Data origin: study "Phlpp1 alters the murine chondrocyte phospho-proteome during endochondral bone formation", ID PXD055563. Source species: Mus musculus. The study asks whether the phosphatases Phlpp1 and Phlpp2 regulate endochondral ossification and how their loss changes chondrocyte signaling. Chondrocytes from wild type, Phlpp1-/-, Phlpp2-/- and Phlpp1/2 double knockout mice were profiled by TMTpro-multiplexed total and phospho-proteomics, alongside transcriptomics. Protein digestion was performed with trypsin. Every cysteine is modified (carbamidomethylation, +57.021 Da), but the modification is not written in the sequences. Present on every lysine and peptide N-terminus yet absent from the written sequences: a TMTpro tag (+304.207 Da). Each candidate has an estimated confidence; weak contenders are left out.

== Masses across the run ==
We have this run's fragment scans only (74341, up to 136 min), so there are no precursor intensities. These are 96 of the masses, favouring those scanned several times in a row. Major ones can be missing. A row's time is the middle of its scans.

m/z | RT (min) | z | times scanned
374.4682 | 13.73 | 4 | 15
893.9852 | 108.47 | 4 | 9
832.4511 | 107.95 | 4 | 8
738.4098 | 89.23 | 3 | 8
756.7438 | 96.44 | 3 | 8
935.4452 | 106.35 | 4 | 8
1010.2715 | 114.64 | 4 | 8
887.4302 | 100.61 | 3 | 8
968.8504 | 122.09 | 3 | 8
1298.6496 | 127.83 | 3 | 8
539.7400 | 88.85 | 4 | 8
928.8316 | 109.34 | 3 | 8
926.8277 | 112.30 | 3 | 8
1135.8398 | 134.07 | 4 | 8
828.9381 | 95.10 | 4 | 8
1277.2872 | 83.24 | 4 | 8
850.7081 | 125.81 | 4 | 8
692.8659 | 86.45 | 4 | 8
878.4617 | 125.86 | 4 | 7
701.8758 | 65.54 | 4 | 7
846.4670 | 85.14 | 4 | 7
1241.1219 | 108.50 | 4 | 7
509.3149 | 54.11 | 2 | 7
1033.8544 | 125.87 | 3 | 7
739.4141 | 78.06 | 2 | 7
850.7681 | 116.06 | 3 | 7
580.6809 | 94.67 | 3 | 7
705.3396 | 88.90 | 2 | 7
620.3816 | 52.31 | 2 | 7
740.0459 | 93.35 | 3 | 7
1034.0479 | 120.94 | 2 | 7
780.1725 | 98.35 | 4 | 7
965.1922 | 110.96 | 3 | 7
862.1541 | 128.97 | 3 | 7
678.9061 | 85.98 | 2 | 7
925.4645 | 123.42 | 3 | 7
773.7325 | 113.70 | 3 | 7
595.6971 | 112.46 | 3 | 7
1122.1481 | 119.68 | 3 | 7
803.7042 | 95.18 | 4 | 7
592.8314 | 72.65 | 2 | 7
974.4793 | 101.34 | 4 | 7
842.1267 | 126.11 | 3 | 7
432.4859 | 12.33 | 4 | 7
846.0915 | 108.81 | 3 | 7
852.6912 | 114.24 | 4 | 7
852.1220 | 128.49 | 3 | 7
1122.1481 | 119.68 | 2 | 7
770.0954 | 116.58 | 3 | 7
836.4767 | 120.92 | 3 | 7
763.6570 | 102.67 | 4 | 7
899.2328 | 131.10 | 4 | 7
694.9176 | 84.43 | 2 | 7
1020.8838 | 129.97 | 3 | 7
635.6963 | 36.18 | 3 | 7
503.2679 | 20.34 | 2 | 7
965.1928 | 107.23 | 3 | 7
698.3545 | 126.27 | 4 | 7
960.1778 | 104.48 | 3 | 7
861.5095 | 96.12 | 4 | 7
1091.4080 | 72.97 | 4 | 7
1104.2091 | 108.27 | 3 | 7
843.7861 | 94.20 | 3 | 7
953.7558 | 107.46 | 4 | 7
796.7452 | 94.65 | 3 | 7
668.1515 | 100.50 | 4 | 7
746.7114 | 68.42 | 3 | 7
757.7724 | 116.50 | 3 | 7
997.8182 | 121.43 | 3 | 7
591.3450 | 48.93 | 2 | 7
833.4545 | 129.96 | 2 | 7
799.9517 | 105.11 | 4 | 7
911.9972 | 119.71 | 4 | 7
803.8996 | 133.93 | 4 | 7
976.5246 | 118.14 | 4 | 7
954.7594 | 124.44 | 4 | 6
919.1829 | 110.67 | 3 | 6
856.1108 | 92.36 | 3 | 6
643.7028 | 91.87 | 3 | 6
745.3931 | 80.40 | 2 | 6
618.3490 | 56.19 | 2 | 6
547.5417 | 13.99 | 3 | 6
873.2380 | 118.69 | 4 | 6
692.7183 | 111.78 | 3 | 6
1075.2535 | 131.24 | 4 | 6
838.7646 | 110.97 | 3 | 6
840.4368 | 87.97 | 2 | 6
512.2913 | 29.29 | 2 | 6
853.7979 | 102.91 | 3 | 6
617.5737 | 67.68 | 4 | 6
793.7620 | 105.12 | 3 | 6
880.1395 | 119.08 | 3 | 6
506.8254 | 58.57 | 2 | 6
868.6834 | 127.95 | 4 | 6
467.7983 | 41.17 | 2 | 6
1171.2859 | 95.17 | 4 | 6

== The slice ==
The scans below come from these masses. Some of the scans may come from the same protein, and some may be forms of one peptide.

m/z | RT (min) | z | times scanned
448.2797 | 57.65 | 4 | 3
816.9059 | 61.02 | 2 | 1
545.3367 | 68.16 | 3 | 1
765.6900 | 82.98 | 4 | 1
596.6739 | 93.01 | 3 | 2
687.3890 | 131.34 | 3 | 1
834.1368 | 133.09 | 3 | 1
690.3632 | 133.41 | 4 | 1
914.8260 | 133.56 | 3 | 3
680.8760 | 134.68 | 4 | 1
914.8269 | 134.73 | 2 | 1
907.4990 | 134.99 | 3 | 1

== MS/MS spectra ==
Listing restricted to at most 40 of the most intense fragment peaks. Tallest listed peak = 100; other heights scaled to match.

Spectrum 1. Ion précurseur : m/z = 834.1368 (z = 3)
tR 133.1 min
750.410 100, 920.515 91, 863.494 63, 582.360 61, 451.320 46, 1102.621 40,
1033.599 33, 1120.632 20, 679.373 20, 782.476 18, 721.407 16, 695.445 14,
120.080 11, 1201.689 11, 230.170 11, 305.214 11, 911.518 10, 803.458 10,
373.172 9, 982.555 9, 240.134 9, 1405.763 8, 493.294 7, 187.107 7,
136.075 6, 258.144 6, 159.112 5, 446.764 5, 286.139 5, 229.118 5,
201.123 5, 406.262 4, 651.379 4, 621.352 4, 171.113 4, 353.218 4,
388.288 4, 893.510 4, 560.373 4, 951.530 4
Best match: TSWAIGLSVADLAESIMK, almost certain, 99%
Protein: L-lactate dehydrogenase A chain (Ldha, P06151)
Interpreted peaks:
750.410 100 = b4, 920.515 91 = b6, 863.494 63 = b5, 582.360 61 = y2, 451.320 46 = y1, 1102.621 40 = b8-H2O,
1033.599 33 = b7, 1120.632 20 = b8, 679.373 20 = b3, 782.476 18 = y4, 721.407 16 = n/a, 695.445 14 = y3,
120.080 11 = n/a, 1201.689 11 = b9-H2O, 230.170 11 = n/a, 305.214 11 = intact tag, 911.518 10 = y5, 803.458 10 = n/a,
373.172 9 = internal-SVAD, 982.555 9 = y6, 240.134 9 = internal-GLS-H2O, 1405.763 8 = b11, 493.294 7 = b2, 187.107 7 = internal-SV,
136.075 6 = n/a, 258.144 6 = internal-GLS, 159.112 5 = internal-SV-CO, 446.764 5 = n/a, 286.139 5 = internal-VAD, 229.118 5 = internal-DL,
201.123 5 = internal-LS, 406.262 4 = b1, 651.379 4 = a3, 621.352 4 = n/a, 171.113 4 = internal-IG, 353.218 4 = n/a,
388.288 4 = n/a, 893.510 4 = y5-H2O, 560.373 4 = n/a, 951.530 4 = n/a

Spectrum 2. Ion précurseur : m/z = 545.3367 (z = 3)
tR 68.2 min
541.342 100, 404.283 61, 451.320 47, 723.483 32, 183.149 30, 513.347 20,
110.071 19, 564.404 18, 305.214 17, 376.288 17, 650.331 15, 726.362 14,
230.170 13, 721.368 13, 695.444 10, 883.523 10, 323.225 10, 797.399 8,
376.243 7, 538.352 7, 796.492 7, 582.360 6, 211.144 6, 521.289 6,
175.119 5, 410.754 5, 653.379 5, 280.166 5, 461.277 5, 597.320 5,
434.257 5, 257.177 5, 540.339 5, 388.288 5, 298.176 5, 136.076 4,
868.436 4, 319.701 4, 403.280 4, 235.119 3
Best match: VHPISTMIK, almost certain, 99%
Protein: L-lactate dehydrogenase A chain (Ldha, P06151)
Interpreted peaks:
541.342 100 = b2, 404.283 61 = b1, 451.320 47 = y1, 723.483 32 = n/a, 183.149 30 = internal-PI-CO, 513.347 20 = a2,
110.071 19 = immonium H, 564.404 18 = y2, 305.214 17 = intact tag, 376.288 17 = a1, 650.331 15 = n/a, 726.362 14 = n/a,
230.170 13 = n/a, 721.368 13 = n/a, 695.444 10 = y3, 883.523 10 = y5, 323.225 10 = n/a, 797.399 8 = n/a,
376.243 7 = b4 2+, 538.352 7 = n/a, 796.492 7 = y4, 582.360 6 = n/a, 211.144 6 = internal-PI, 521.289 6 = n/a,
175.119 5 = n/a, 410.754 5 = b5-H2O 2+, 653.379 5 = n/a, 280.166 5 = internal-PIS-H2O, 461.277 5 = b6-H2O 2+, 597.320 5 = n/a,
434.257 5 = n/a, 257.177 5 = n/a, 540.339 5 = n/a, 388.288 5 = n/a, 298.176 5 = internal-PIS, 136.076 4 = n/a,
868.436 4 = n/a, 319.701 4 = b3 2+, 403.280 4 = n/a, 235.119 3 = internal-HP

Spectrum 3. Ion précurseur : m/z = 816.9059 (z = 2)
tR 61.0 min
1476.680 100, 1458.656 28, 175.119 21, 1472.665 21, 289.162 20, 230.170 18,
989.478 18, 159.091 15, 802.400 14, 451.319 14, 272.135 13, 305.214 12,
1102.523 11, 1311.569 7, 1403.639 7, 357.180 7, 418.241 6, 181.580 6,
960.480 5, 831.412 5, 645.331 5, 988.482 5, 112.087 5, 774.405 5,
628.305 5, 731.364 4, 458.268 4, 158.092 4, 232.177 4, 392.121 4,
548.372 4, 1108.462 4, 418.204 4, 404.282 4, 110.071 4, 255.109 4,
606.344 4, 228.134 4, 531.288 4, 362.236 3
Best match: H(+15.99)GESAWNLENR, highly likely, 90%
Protein: Phosphoglycerate mutase 1 (Pgam1, Q9DBJ1)
Interpreted peaks:
1476.680 100 = n/a, 1458.656 28 = n/a, 175.119 21 = y1, 1472.665 21 = n/a, 289.162 20 = y2, 230.170 18 = n/a,
989.478 18 = y8, 159.091 15 = immonium W, 802.400 14 = b5, 451.319 14 = n/a, 272.135 13 = y2-NH3, 305.214 12 = intact tag,
1102.523 11 = b7, 1311.569 7 = n/a, 1403.639 7 = n/a, 357.180 7 = internal-NLE, 418.241 6 = n/a, 181.580 6 = n/a,
960.480 5 = a6, 831.412 5 = y6, 645.331 5 = y5, 988.482 5 = b6, 112.087 5 = immonium R-NH3, 774.405 5 = a5,
628.305 5 = y5-NH3, 731.364 4 = b4, 458.268 4 = b1, 158.092 4 = y1-NH3, 232.177 4 = n/a, 392.121 4 = n/a,
548.372 4 = n/a, 1108.462 4 = n/a, 418.204 4 = y3, 404.282 4 = n/a, 110.071 4 = immonium H, 255.109 4 = n/a,
606.344 4 = n/a, 228.134 4 = n/a, 531.288 4 = y4, 362.236 3 = n/a

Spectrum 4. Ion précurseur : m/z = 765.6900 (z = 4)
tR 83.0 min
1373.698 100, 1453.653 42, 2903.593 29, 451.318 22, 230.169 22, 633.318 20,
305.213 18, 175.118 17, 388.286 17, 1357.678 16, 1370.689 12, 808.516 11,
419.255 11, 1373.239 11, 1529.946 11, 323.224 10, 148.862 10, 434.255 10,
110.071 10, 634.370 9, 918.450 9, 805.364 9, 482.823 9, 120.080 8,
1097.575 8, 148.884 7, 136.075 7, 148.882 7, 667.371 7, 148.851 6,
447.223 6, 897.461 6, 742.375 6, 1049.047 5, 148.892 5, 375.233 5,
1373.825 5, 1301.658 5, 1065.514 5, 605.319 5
Best match: NLKPIKP(+15.99)M(+15.99)QFLGDEETVR, more likely than not, 70%
Protein: Phosphoglycerate mutase 1 (Pgam1, Q9DBJ1), if the peptide is right
Interpreted peaks:
1373.698 100 = n/a, 1453.653 42 = y12, 2903.593 29 = n/a, 451.318 22 = n/a, 230.169 22 = n/a, 633.318 20 = y5,
305.213 18 = intact tag, 175.118 17 = y1, 388.286 17 = n/a, 1357.678 16 = n/a, 1370.689 12 = n/a, 808.516 11 = n/a,
419.255 11 = b1, 1373.239 11 = n/a, 1529.946 11 = n/a, 323.224 10 = n/a, 148.862 10 = n/a, 434.255 10 = n/a,
110.071 10 = n/a, 634.370 9 = n/a, 918.450 9 = y8, 805.364 9 = y7, 482.823 9 = b3 2+, 120.080 8 = immonium F,
1097.575 8 = n/a, 148.884 7 = n/a, 136.075 7 = n/a, 148.882 7 = n/a, 667.371 7 = n/a, 148.851 6 = n/a,
447.223 6 = n/a, 897.461 6 = n/a, 742.375 6 = n/a, 1049.047 5 = n/a, 148.892 5 = n/a, 375.233 5 = y3,
1373.825 5 = n/a, 1301.658 5 = n/a, 1065.514 5 = y9, 605.319 5 = n/a

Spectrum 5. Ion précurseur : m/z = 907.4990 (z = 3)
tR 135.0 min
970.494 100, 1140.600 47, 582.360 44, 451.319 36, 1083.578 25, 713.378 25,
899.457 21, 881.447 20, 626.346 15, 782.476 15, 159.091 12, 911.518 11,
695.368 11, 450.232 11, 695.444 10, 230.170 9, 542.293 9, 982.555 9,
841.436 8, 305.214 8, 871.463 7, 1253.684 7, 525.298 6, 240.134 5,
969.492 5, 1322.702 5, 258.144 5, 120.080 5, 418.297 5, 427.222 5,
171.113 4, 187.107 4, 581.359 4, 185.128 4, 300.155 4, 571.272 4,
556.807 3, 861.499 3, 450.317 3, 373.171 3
Relative to scan 1, the neutral mass is about 220.09 Da heavier. Recurring here: that scan's y1, y2, y3, y4, y5 and y6. Shifted by that mass: that scan's b1 to 626.346 (b3 here), b2 to 713.378 (b4 here), b3 to 899.457 (b5 here), b4 to 970.494 (b6 here), b5 to 1083.578 (b7 here).
Best match: GYTSWAIGLSVADLAESIMK, almost certain, 99%
Protein: L-lactate dehydrogenase A chain (Ldha, P06151)
Interpreted peaks:
970.494 100 = b6, 1140.600 47 = b8, 582.360 44 = y2, 451.319 36 = y1, 1083.578 25 = b7, 713.378 25 = b4,
899.457 21 = b5, 881.447 20 = b5-H2O, 626.346 15 = b3, 782.476 15 = y4, 159.091 12 = immonium W, 911.518 11 = y5,
695.368 11 = b4-H2O, 450.232 11 = n/a, 695.444 10 = y3, 230.170 9 = n/a, 542.293 9 = n/a, 982.555 9 = y6,
841.436 8 = n/a, 305.214 8 = intact tag, 871.463 7 = a5, 1253.684 7 = b9, 525.298 6 = b2, 240.134 5 = internal-GLS-H2O,
969.492 5 = n/a, 1322.702 5 = b10-H2O, 258.144 5 = internal-GLS, 120.080 5 = n/a, 418.297 5 = n/a, 427.222 5 = n/a,
171.113 4 = internal-IG, 187.107 4 = internal-SV, 581.359 4 = n/a, 185.128 4 = internal-AI, 300.155 4 = internal-ADL, 571.272 4 = n/a,
556.807 3 = n/a, 861.499 3 = n/a, 450.317 3 = n/a, 373.171 3 = internal-SVAD

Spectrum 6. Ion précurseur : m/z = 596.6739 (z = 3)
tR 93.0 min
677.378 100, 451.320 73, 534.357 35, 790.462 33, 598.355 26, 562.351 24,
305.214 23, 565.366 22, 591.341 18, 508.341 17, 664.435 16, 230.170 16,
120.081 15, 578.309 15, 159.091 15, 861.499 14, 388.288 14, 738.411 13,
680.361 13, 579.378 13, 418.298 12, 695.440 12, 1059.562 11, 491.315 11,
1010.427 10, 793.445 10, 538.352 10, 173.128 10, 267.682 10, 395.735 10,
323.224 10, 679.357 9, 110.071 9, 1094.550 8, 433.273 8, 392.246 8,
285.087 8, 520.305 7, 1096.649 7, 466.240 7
Best match: SVADLAESIM(+15.99)K, almost certain, 99%
Protein: L-lactate dehydrogenase A chain (Ldha, P06151)
Interpreted peaks:
677.378 100 = b4, 451.320 73 = y1, 534.357 35 = a3, 790.462 33 = b5, 598.355 26 = y2, 562.351 24 = b3,
305.214 23 = intact tag, 565.366 22 = n/a, 591.341 18 = n/a, 508.341 17 = n/a, 664.435 16 = n/a, 230.170 16 = n/a,
120.081 15 = n/a, 578.309 15 = n/a, 159.091 15 = n/a, 861.499 14 = b6, 388.288 14 = n/a, 738.411 13 = n/a,
680.361 13 = n/a, 579.378 13 = n/a, 418.298 12 = n/a, 695.440 12 = n/a, 1059.562 11 = b8-H2O, 491.315 11 = b2,
1010.427 10 = n/a, 793.445 10 = n/a, 538.352 10 = n/a, 173.128 10 = n/a, 267.682 10 = n/a, 395.735 10 = n/a,
323.224 10 = n/a, 679.357 9 = n/a, 110.071 9 = n/a, 1094.550 8 = n/a, 433.273 8 = n/a, 392.246 8 = b1,
285.087 8 = n/a, 520.305 7 = n/a, 1096.649 7 = n/a, 466.240 7 = n/a

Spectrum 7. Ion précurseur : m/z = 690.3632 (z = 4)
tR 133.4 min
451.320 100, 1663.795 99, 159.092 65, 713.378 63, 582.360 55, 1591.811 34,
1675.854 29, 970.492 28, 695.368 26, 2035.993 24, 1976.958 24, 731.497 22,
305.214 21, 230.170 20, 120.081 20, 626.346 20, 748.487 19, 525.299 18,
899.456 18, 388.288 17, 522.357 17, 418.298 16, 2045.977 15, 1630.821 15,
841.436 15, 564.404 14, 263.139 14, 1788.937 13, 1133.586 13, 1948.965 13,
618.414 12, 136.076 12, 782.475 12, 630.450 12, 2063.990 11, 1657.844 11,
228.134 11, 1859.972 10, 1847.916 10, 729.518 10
Relative to scan 5, the neutral mass is about 37.95 Da heavier. Shared peaks include that scan's b2, b3, b4, b5, b6, y1, y2 and y4.
Best match: GYTSWAIGLSVADLAESIMK with a calcium ion in place of two protons (+37.947 Da) (unlocalised), highly likely, 90%
Protein: L-lactate dehydrogenase A chain (Ldha, P06151)
Interpreted peaks:
451.320 100 = y1, 1663.795 99 = b13, 159.092 65 = immonium W, 713.378 63 = b4, 582.360 55 = y2, 1591.811 34 = n/a,
1675.854 29 = y13, 970.492 28 = b6, 695.368 26 = b4-H2O, 2035.993 24 = a17, 1976.958 24 = b16, 731.497 22 = n/a,
305.214 21 = intact tag, 230.170 20 = n/a, 120.081 20 = n/a, 626.346 20 = b3, 748.487 19 = n/a, 525.299 18 = b2,
899.456 18 = b5, 388.288 17 = n/a, 522.357 17 = n/a, 418.298 16 = n/a, 2045.977 15 = b17-H2O, 1630.821 15 = n/a,
841.436 15 = n/a, 564.404 14 = n/a, 263.139 14 = n/a, 1788.937 13 = y14, 1133.586 13 = n/a, 1948.965 13 = a16,
618.414 12 = n/a, 136.076 12 = immonium Y, 782.475 12 = y4, 630.450 12 = n/a, 2063.990 11 = b17, 1657.844 11 = y13-H2O,
228.134 11 = n/a, 1859.972 10 = y15, 1847.916 10 = b15, 729.518 10 = n/a

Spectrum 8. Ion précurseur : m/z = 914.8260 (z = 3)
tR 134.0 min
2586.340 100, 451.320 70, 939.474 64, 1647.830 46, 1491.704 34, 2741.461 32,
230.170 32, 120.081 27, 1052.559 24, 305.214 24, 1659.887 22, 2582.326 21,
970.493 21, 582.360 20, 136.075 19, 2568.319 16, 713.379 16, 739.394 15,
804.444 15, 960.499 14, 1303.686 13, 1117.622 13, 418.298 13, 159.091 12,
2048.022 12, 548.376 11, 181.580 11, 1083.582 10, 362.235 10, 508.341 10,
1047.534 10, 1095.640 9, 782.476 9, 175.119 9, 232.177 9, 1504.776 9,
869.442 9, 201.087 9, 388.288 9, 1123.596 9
Relative to scan 5, the neutral mass is about 21.98 Da heavier. Recurring here: scan 5's b4, b6, b7, y1, y2 and y4.
Best match: GYTSWAIGLSVADLAESIMK, carrying a sodium ion in place of a proton (+21.982 Da) at an undetermined site, highly likely, 90%
Protein: L-lactate dehydrogenase A chain (Ldha, P06151)
Interpreted peaks:
2586.340 100 = n/a, 451.320 70 = y1, 939.474 64 = n/a, 1647.830 46 = n/a, 1491.704 34 = n/a, 2741.461 32 = n/a,
230.170 32 = n/a, 120.081 27 = n/a, 1052.559 24 = n/a, 305.214 24 = intact tag, 1659.887 22 = y13, 2582.326 21 = n/a,
970.493 21 = b6, 582.360 20 = y2, 136.075 19 = immonium Y, 2568.319 16 = n/a, 713.379 16 = b4, 739.394 15 = n/a,
804.444 15 = n/a, 960.499 14 = n/a, 1303.686 13 = y9, 1117.622 13 = y7, 418.298 13 = n/a, 159.091 12 = immonium W,
2048.022 12 = b17, 548.376 11 = n/a, 181.580 11 = n/a, 1083.582 10 = b7, 362.235 10 = b1, 508.341 10 = n/a,
1047.534 10 = n/a, 1095.640 9 = n/a, 782.476 9 = y4, 175.119 9 = n/a, 232.177 9 = n/a, 1504.776 9 = n/a,
869.442 9 = n/a, 201.087 9 = n/a, 388.288 9 = n/a, 1123.596 9 = n/a

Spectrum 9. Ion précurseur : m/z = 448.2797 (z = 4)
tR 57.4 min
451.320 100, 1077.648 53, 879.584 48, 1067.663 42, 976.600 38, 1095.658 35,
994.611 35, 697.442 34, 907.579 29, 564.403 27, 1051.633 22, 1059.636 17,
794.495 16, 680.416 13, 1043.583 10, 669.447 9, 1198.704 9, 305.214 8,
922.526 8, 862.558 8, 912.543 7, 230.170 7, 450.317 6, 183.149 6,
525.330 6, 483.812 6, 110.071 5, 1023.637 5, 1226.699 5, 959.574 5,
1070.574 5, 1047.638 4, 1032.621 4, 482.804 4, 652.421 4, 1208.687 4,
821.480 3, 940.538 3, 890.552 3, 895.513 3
Compared with scan 2, this peptide measures about 156.10 Da heavier. The peaks in common include that scan's y1 and y2. Shifted by that mass: scan 2's b2 to 697.442 (b3 here).
Best match: RVHPISTMIK, almost certain, 99%
Protein: L-lactate dehydrogenase A chain (Ldha, P06151)
Interpreted peaks:
451.320 100 = y1, 1077.648 53 = b7-H2O, 879.584 48 = a5, 1067.663 42 = a7, 976.600 38 = b6-H2O, 1095.658 35 = b7,
994.611 35 = b6, 697.442 34 = b3, 907.579 29 = b5, 564.403 27 = y2, 1051.633 22 = n/a, 1059.636 17 = n/a,
794.495 16 = b4, 680.416 13 = b3-NH3, 1043.583 10 = n/a, 669.447 9 = a3, 1198.704 9 = a8, 305.214 8 = intact tag,
922.526 8 = n/a, 862.558 8 = n/a, 912.543 7 = n/a, 230.170 7 = n/a, 450.317 6 = n/a, 183.149 6 = n/a,
525.330 6 = n/a, 483.812 6 = n/a, 110.071 5 = immonium H, 1023.637 5 = n/a, 1226.699 5 = b8, 959.574 5 = n/a,
1070.574 5 = n/a, 1047.638 4 = n/a, 1032.621 4 = n/a, 482.804 4 = n/a, 652.421 4 = n/a, 1208.687 4 = b8-H2O,
821.480 3 = n/a, 940.538 3 = n/a, 890.552 3 = b5-NH3, 895.513 3 = n/a

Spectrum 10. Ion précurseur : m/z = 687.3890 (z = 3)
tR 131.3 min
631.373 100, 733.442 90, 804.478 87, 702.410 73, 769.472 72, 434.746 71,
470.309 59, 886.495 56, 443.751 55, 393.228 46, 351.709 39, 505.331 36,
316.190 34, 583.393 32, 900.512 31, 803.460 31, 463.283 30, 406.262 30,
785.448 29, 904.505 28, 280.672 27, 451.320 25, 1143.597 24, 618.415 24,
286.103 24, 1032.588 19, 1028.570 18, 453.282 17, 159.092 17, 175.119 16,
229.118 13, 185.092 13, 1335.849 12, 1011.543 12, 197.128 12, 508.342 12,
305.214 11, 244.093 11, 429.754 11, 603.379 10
Best match: TVLDAIDQMWLPVVR, almost certain, 99%
Protein: Phosphoglycerate mutase 1 (Pgam1, Q9DBJ1)
Interpreted peaks:
631.373 100 = n/a, 733.442 90 = b4, 804.478 87 = b5, 702.410 73 = n/a, 769.472 72 = y6, 434.746 71 = n/a,
470.309 59 = y4, 886.495 56 = n/a, 443.751 55 = n/a, 393.228 46 = n/a, 351.709 39 = n/a, 505.331 36 = b2,
316.190 34 = n/a, 583.393 32 = y5, 900.512 31 = y7, 803.460 31 = n/a, 463.283 30 = n/a, 406.262 30 = b1,
785.448 29 = n/a, 904.505 28 = n/a, 280.672 27 = n/a, 451.320 25 = n/a, 1143.597 24 = y9, 618.415 24 = b3,
286.103 24 = n/a, 1032.588 19 = b7, 1028.570 18 = y8, 453.282 17 = y4-NH3, 159.092 17 = immonium W, 175.119 16 = y1,
229.118 13 = internal-LD, 185.092 13 = n/a, 1335.849 12 = n/a, 1011.543 12 = y8-NH3, 197.128 12 = internal-PV, 508.342 12 = n/a,
305.214 11 = intact tag, 244.093 11 = internal-DQ, 429.754 11 = n/a, 603.379 10 = n/a

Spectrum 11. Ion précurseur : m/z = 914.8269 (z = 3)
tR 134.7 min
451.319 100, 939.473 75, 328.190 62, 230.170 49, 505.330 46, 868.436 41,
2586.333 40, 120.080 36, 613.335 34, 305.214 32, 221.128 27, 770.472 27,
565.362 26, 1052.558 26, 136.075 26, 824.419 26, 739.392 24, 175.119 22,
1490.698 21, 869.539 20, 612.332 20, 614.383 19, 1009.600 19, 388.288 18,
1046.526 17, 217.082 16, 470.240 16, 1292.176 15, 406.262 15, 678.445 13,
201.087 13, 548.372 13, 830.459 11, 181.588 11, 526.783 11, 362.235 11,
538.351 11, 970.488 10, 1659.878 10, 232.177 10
Best match: GYTSWAIGLSVADLAESIMK plus a sodium ion in place of a proton (+21.982 Da), site not determined, less likely, 30%
Protein: L-lactate dehydrogenase A chain (Ldha, P06151), if the peptide is right
Interpreted peaks:
451.319 100 = y1, 939.473 75 = n/a, 328.190 62 = n/a, 230.170 49 = n/a, 505.330 46 = n/a, 868.436 41 = n/a,
2586.333 40 = n/a, 120.080 36 = n/a, 613.335 34 = n/a, 305.214 32 = intact tag, 221.128 27 = n/a, 770.472 27 = n/a,
565.362 26 = n/a, 1052.558 26 = n/a, 136.075 26 = immonium Y, 824.419 26 = n/a, 739.392 24 = n/a, 175.119 22 = n/a,
1490.698 21 = n/a, 869.539 20 = n/a, 612.332 20 = n/a, 614.383 19 = n/a, 1009.600 19 = n/a, 388.288 18 = n/a,
1046.526 17 = n/a, 217.082 16 = n/a, 470.240 16 = n/a, 1292.176 15 = n/a, 406.262 15 = n/a, 678.445 13 = n/a,
201.087 13 = n/a, 548.372 13 = n/a, 830.459 11 = y13 2+, 181.588 11 = n/a, 526.783 11 = n/a, 362.235 11 = b1,
538.351 11 = n/a, 970.488 10 = b6, 1659.878 10 = y13, 232.177 10 = n/a

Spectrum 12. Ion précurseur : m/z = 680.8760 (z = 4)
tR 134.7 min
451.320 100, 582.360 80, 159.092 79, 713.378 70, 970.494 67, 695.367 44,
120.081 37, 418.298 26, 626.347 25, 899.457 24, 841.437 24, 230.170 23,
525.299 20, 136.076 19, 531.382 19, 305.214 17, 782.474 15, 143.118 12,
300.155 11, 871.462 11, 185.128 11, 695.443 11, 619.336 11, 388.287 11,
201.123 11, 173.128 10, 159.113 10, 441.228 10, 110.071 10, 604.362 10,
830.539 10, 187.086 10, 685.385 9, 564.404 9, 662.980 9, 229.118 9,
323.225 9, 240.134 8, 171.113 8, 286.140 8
Same neutral mass as scan 5, in a different charge state and at about the same time. The peaks in common include that scan's b3, b4, b5, b6, y1, y2, y3 and y4.
Best match: GYTSWAIGLSVADLAESIMK, highly likely, 90%
Protein: L-lactate dehydrogenase A chain (Ldha, P06151)
Interpreted peaks:
451.320 100 = y1, 582.360 80 = y2, 159.092 79 = immonium W, 713.378 70 = b4, 970.494 67 = b6, 695.367 44 = b4-H2O,
120.081 37 = n/a, 418.298 26 = n/a, 626.347 25 = b3, 899.457 24 = b5, 841.437 24 = n/a, 230.170 23 = n/a,
525.299 20 = b2, 136.076 19 = immonium Y, 531.382 19 = n/a, 305.214 17 = intact tag, 782.474 15 = y4, 143.118 12 = internal-IG-CO,
300.155 11 = internal-ADL, 871.462 11 = a5, 185.128 11 = internal-AI, 695.443 11 = y3, 619.336 11 = n/a, 388.287 11 = n/a,
201.123 11 = internal-LS, 173.128 10 = internal-LS-CO, 159.113 10 = n/a, 441.228 10 = n/a, 110.071 10 = n/a, 604.362 10 = n/a,
830.539 10 = n/a, 187.086 10 = n/a, 685.385 9 = a4, 564.404 9 = n/a, 662.980 9 = n/a, 229.118 9 = internal-DL,
323.225 9 = n/a, 240.134 8 = n/a, 171.113 8 = internal-IG, 286.140 8 = internal-VAD

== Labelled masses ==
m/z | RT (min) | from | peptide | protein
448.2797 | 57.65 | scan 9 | RVHPISTMIK | Ldha
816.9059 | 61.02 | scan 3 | H(+15.99)GESAWNLENR | Pgam1
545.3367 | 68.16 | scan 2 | VHPISTMIK | Ldha
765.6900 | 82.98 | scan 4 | NLKPIKP(+15.99)M(+15.99)QFLGDEETVR (uncertain) | Pgam1, if the peptide is right
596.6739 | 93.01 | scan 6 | SVADLAESIM(+15.99)K | Ldha
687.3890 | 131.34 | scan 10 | TVLDAIDQMWLPVVR | Pgam1
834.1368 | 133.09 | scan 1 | TSWAIGLSVADLAESIMK | Ldha
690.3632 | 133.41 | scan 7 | GYTSWAIGLSVADLAESIMK, carrying a calcium ion in place of two protons (+37.947 Da) at an undetermined site | Ldha
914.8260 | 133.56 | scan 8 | GYTSWAIGLSVADLAESIMK, carrying a sodium ion in place of a proton (+21.982 Da) at an undetermined site | Ldha
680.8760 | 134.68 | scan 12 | GYTSWAIGLSVADLAESIMK | Ldha
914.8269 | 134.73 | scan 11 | GYTSWAIGLSVADLAESIMK + a sodium ion in place of a proton (+21.982 Da) (site open) (only a guess) | Ldha, if the peptide is right
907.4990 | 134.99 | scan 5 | GYTSWAIGLSVADLAESIMK | Ldha

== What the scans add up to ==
- Scans 1, 2, 5, 6, 7, 8, 9 and 12: 5 peptides of L-lactate dehydrogenase A chain (Ldha, P06151). These scans cover residues 246-265 and 269-278 of its 332 residues. Scan 11 may belong here too.
- Scans 3 and 10: 2 peptides of Phosphoglycerate mutase 1 (Pgam1, Q9DBJ1). These scans cover residues 11-21 and 69-83 of its 254 residues. Scan 4 may belong here too.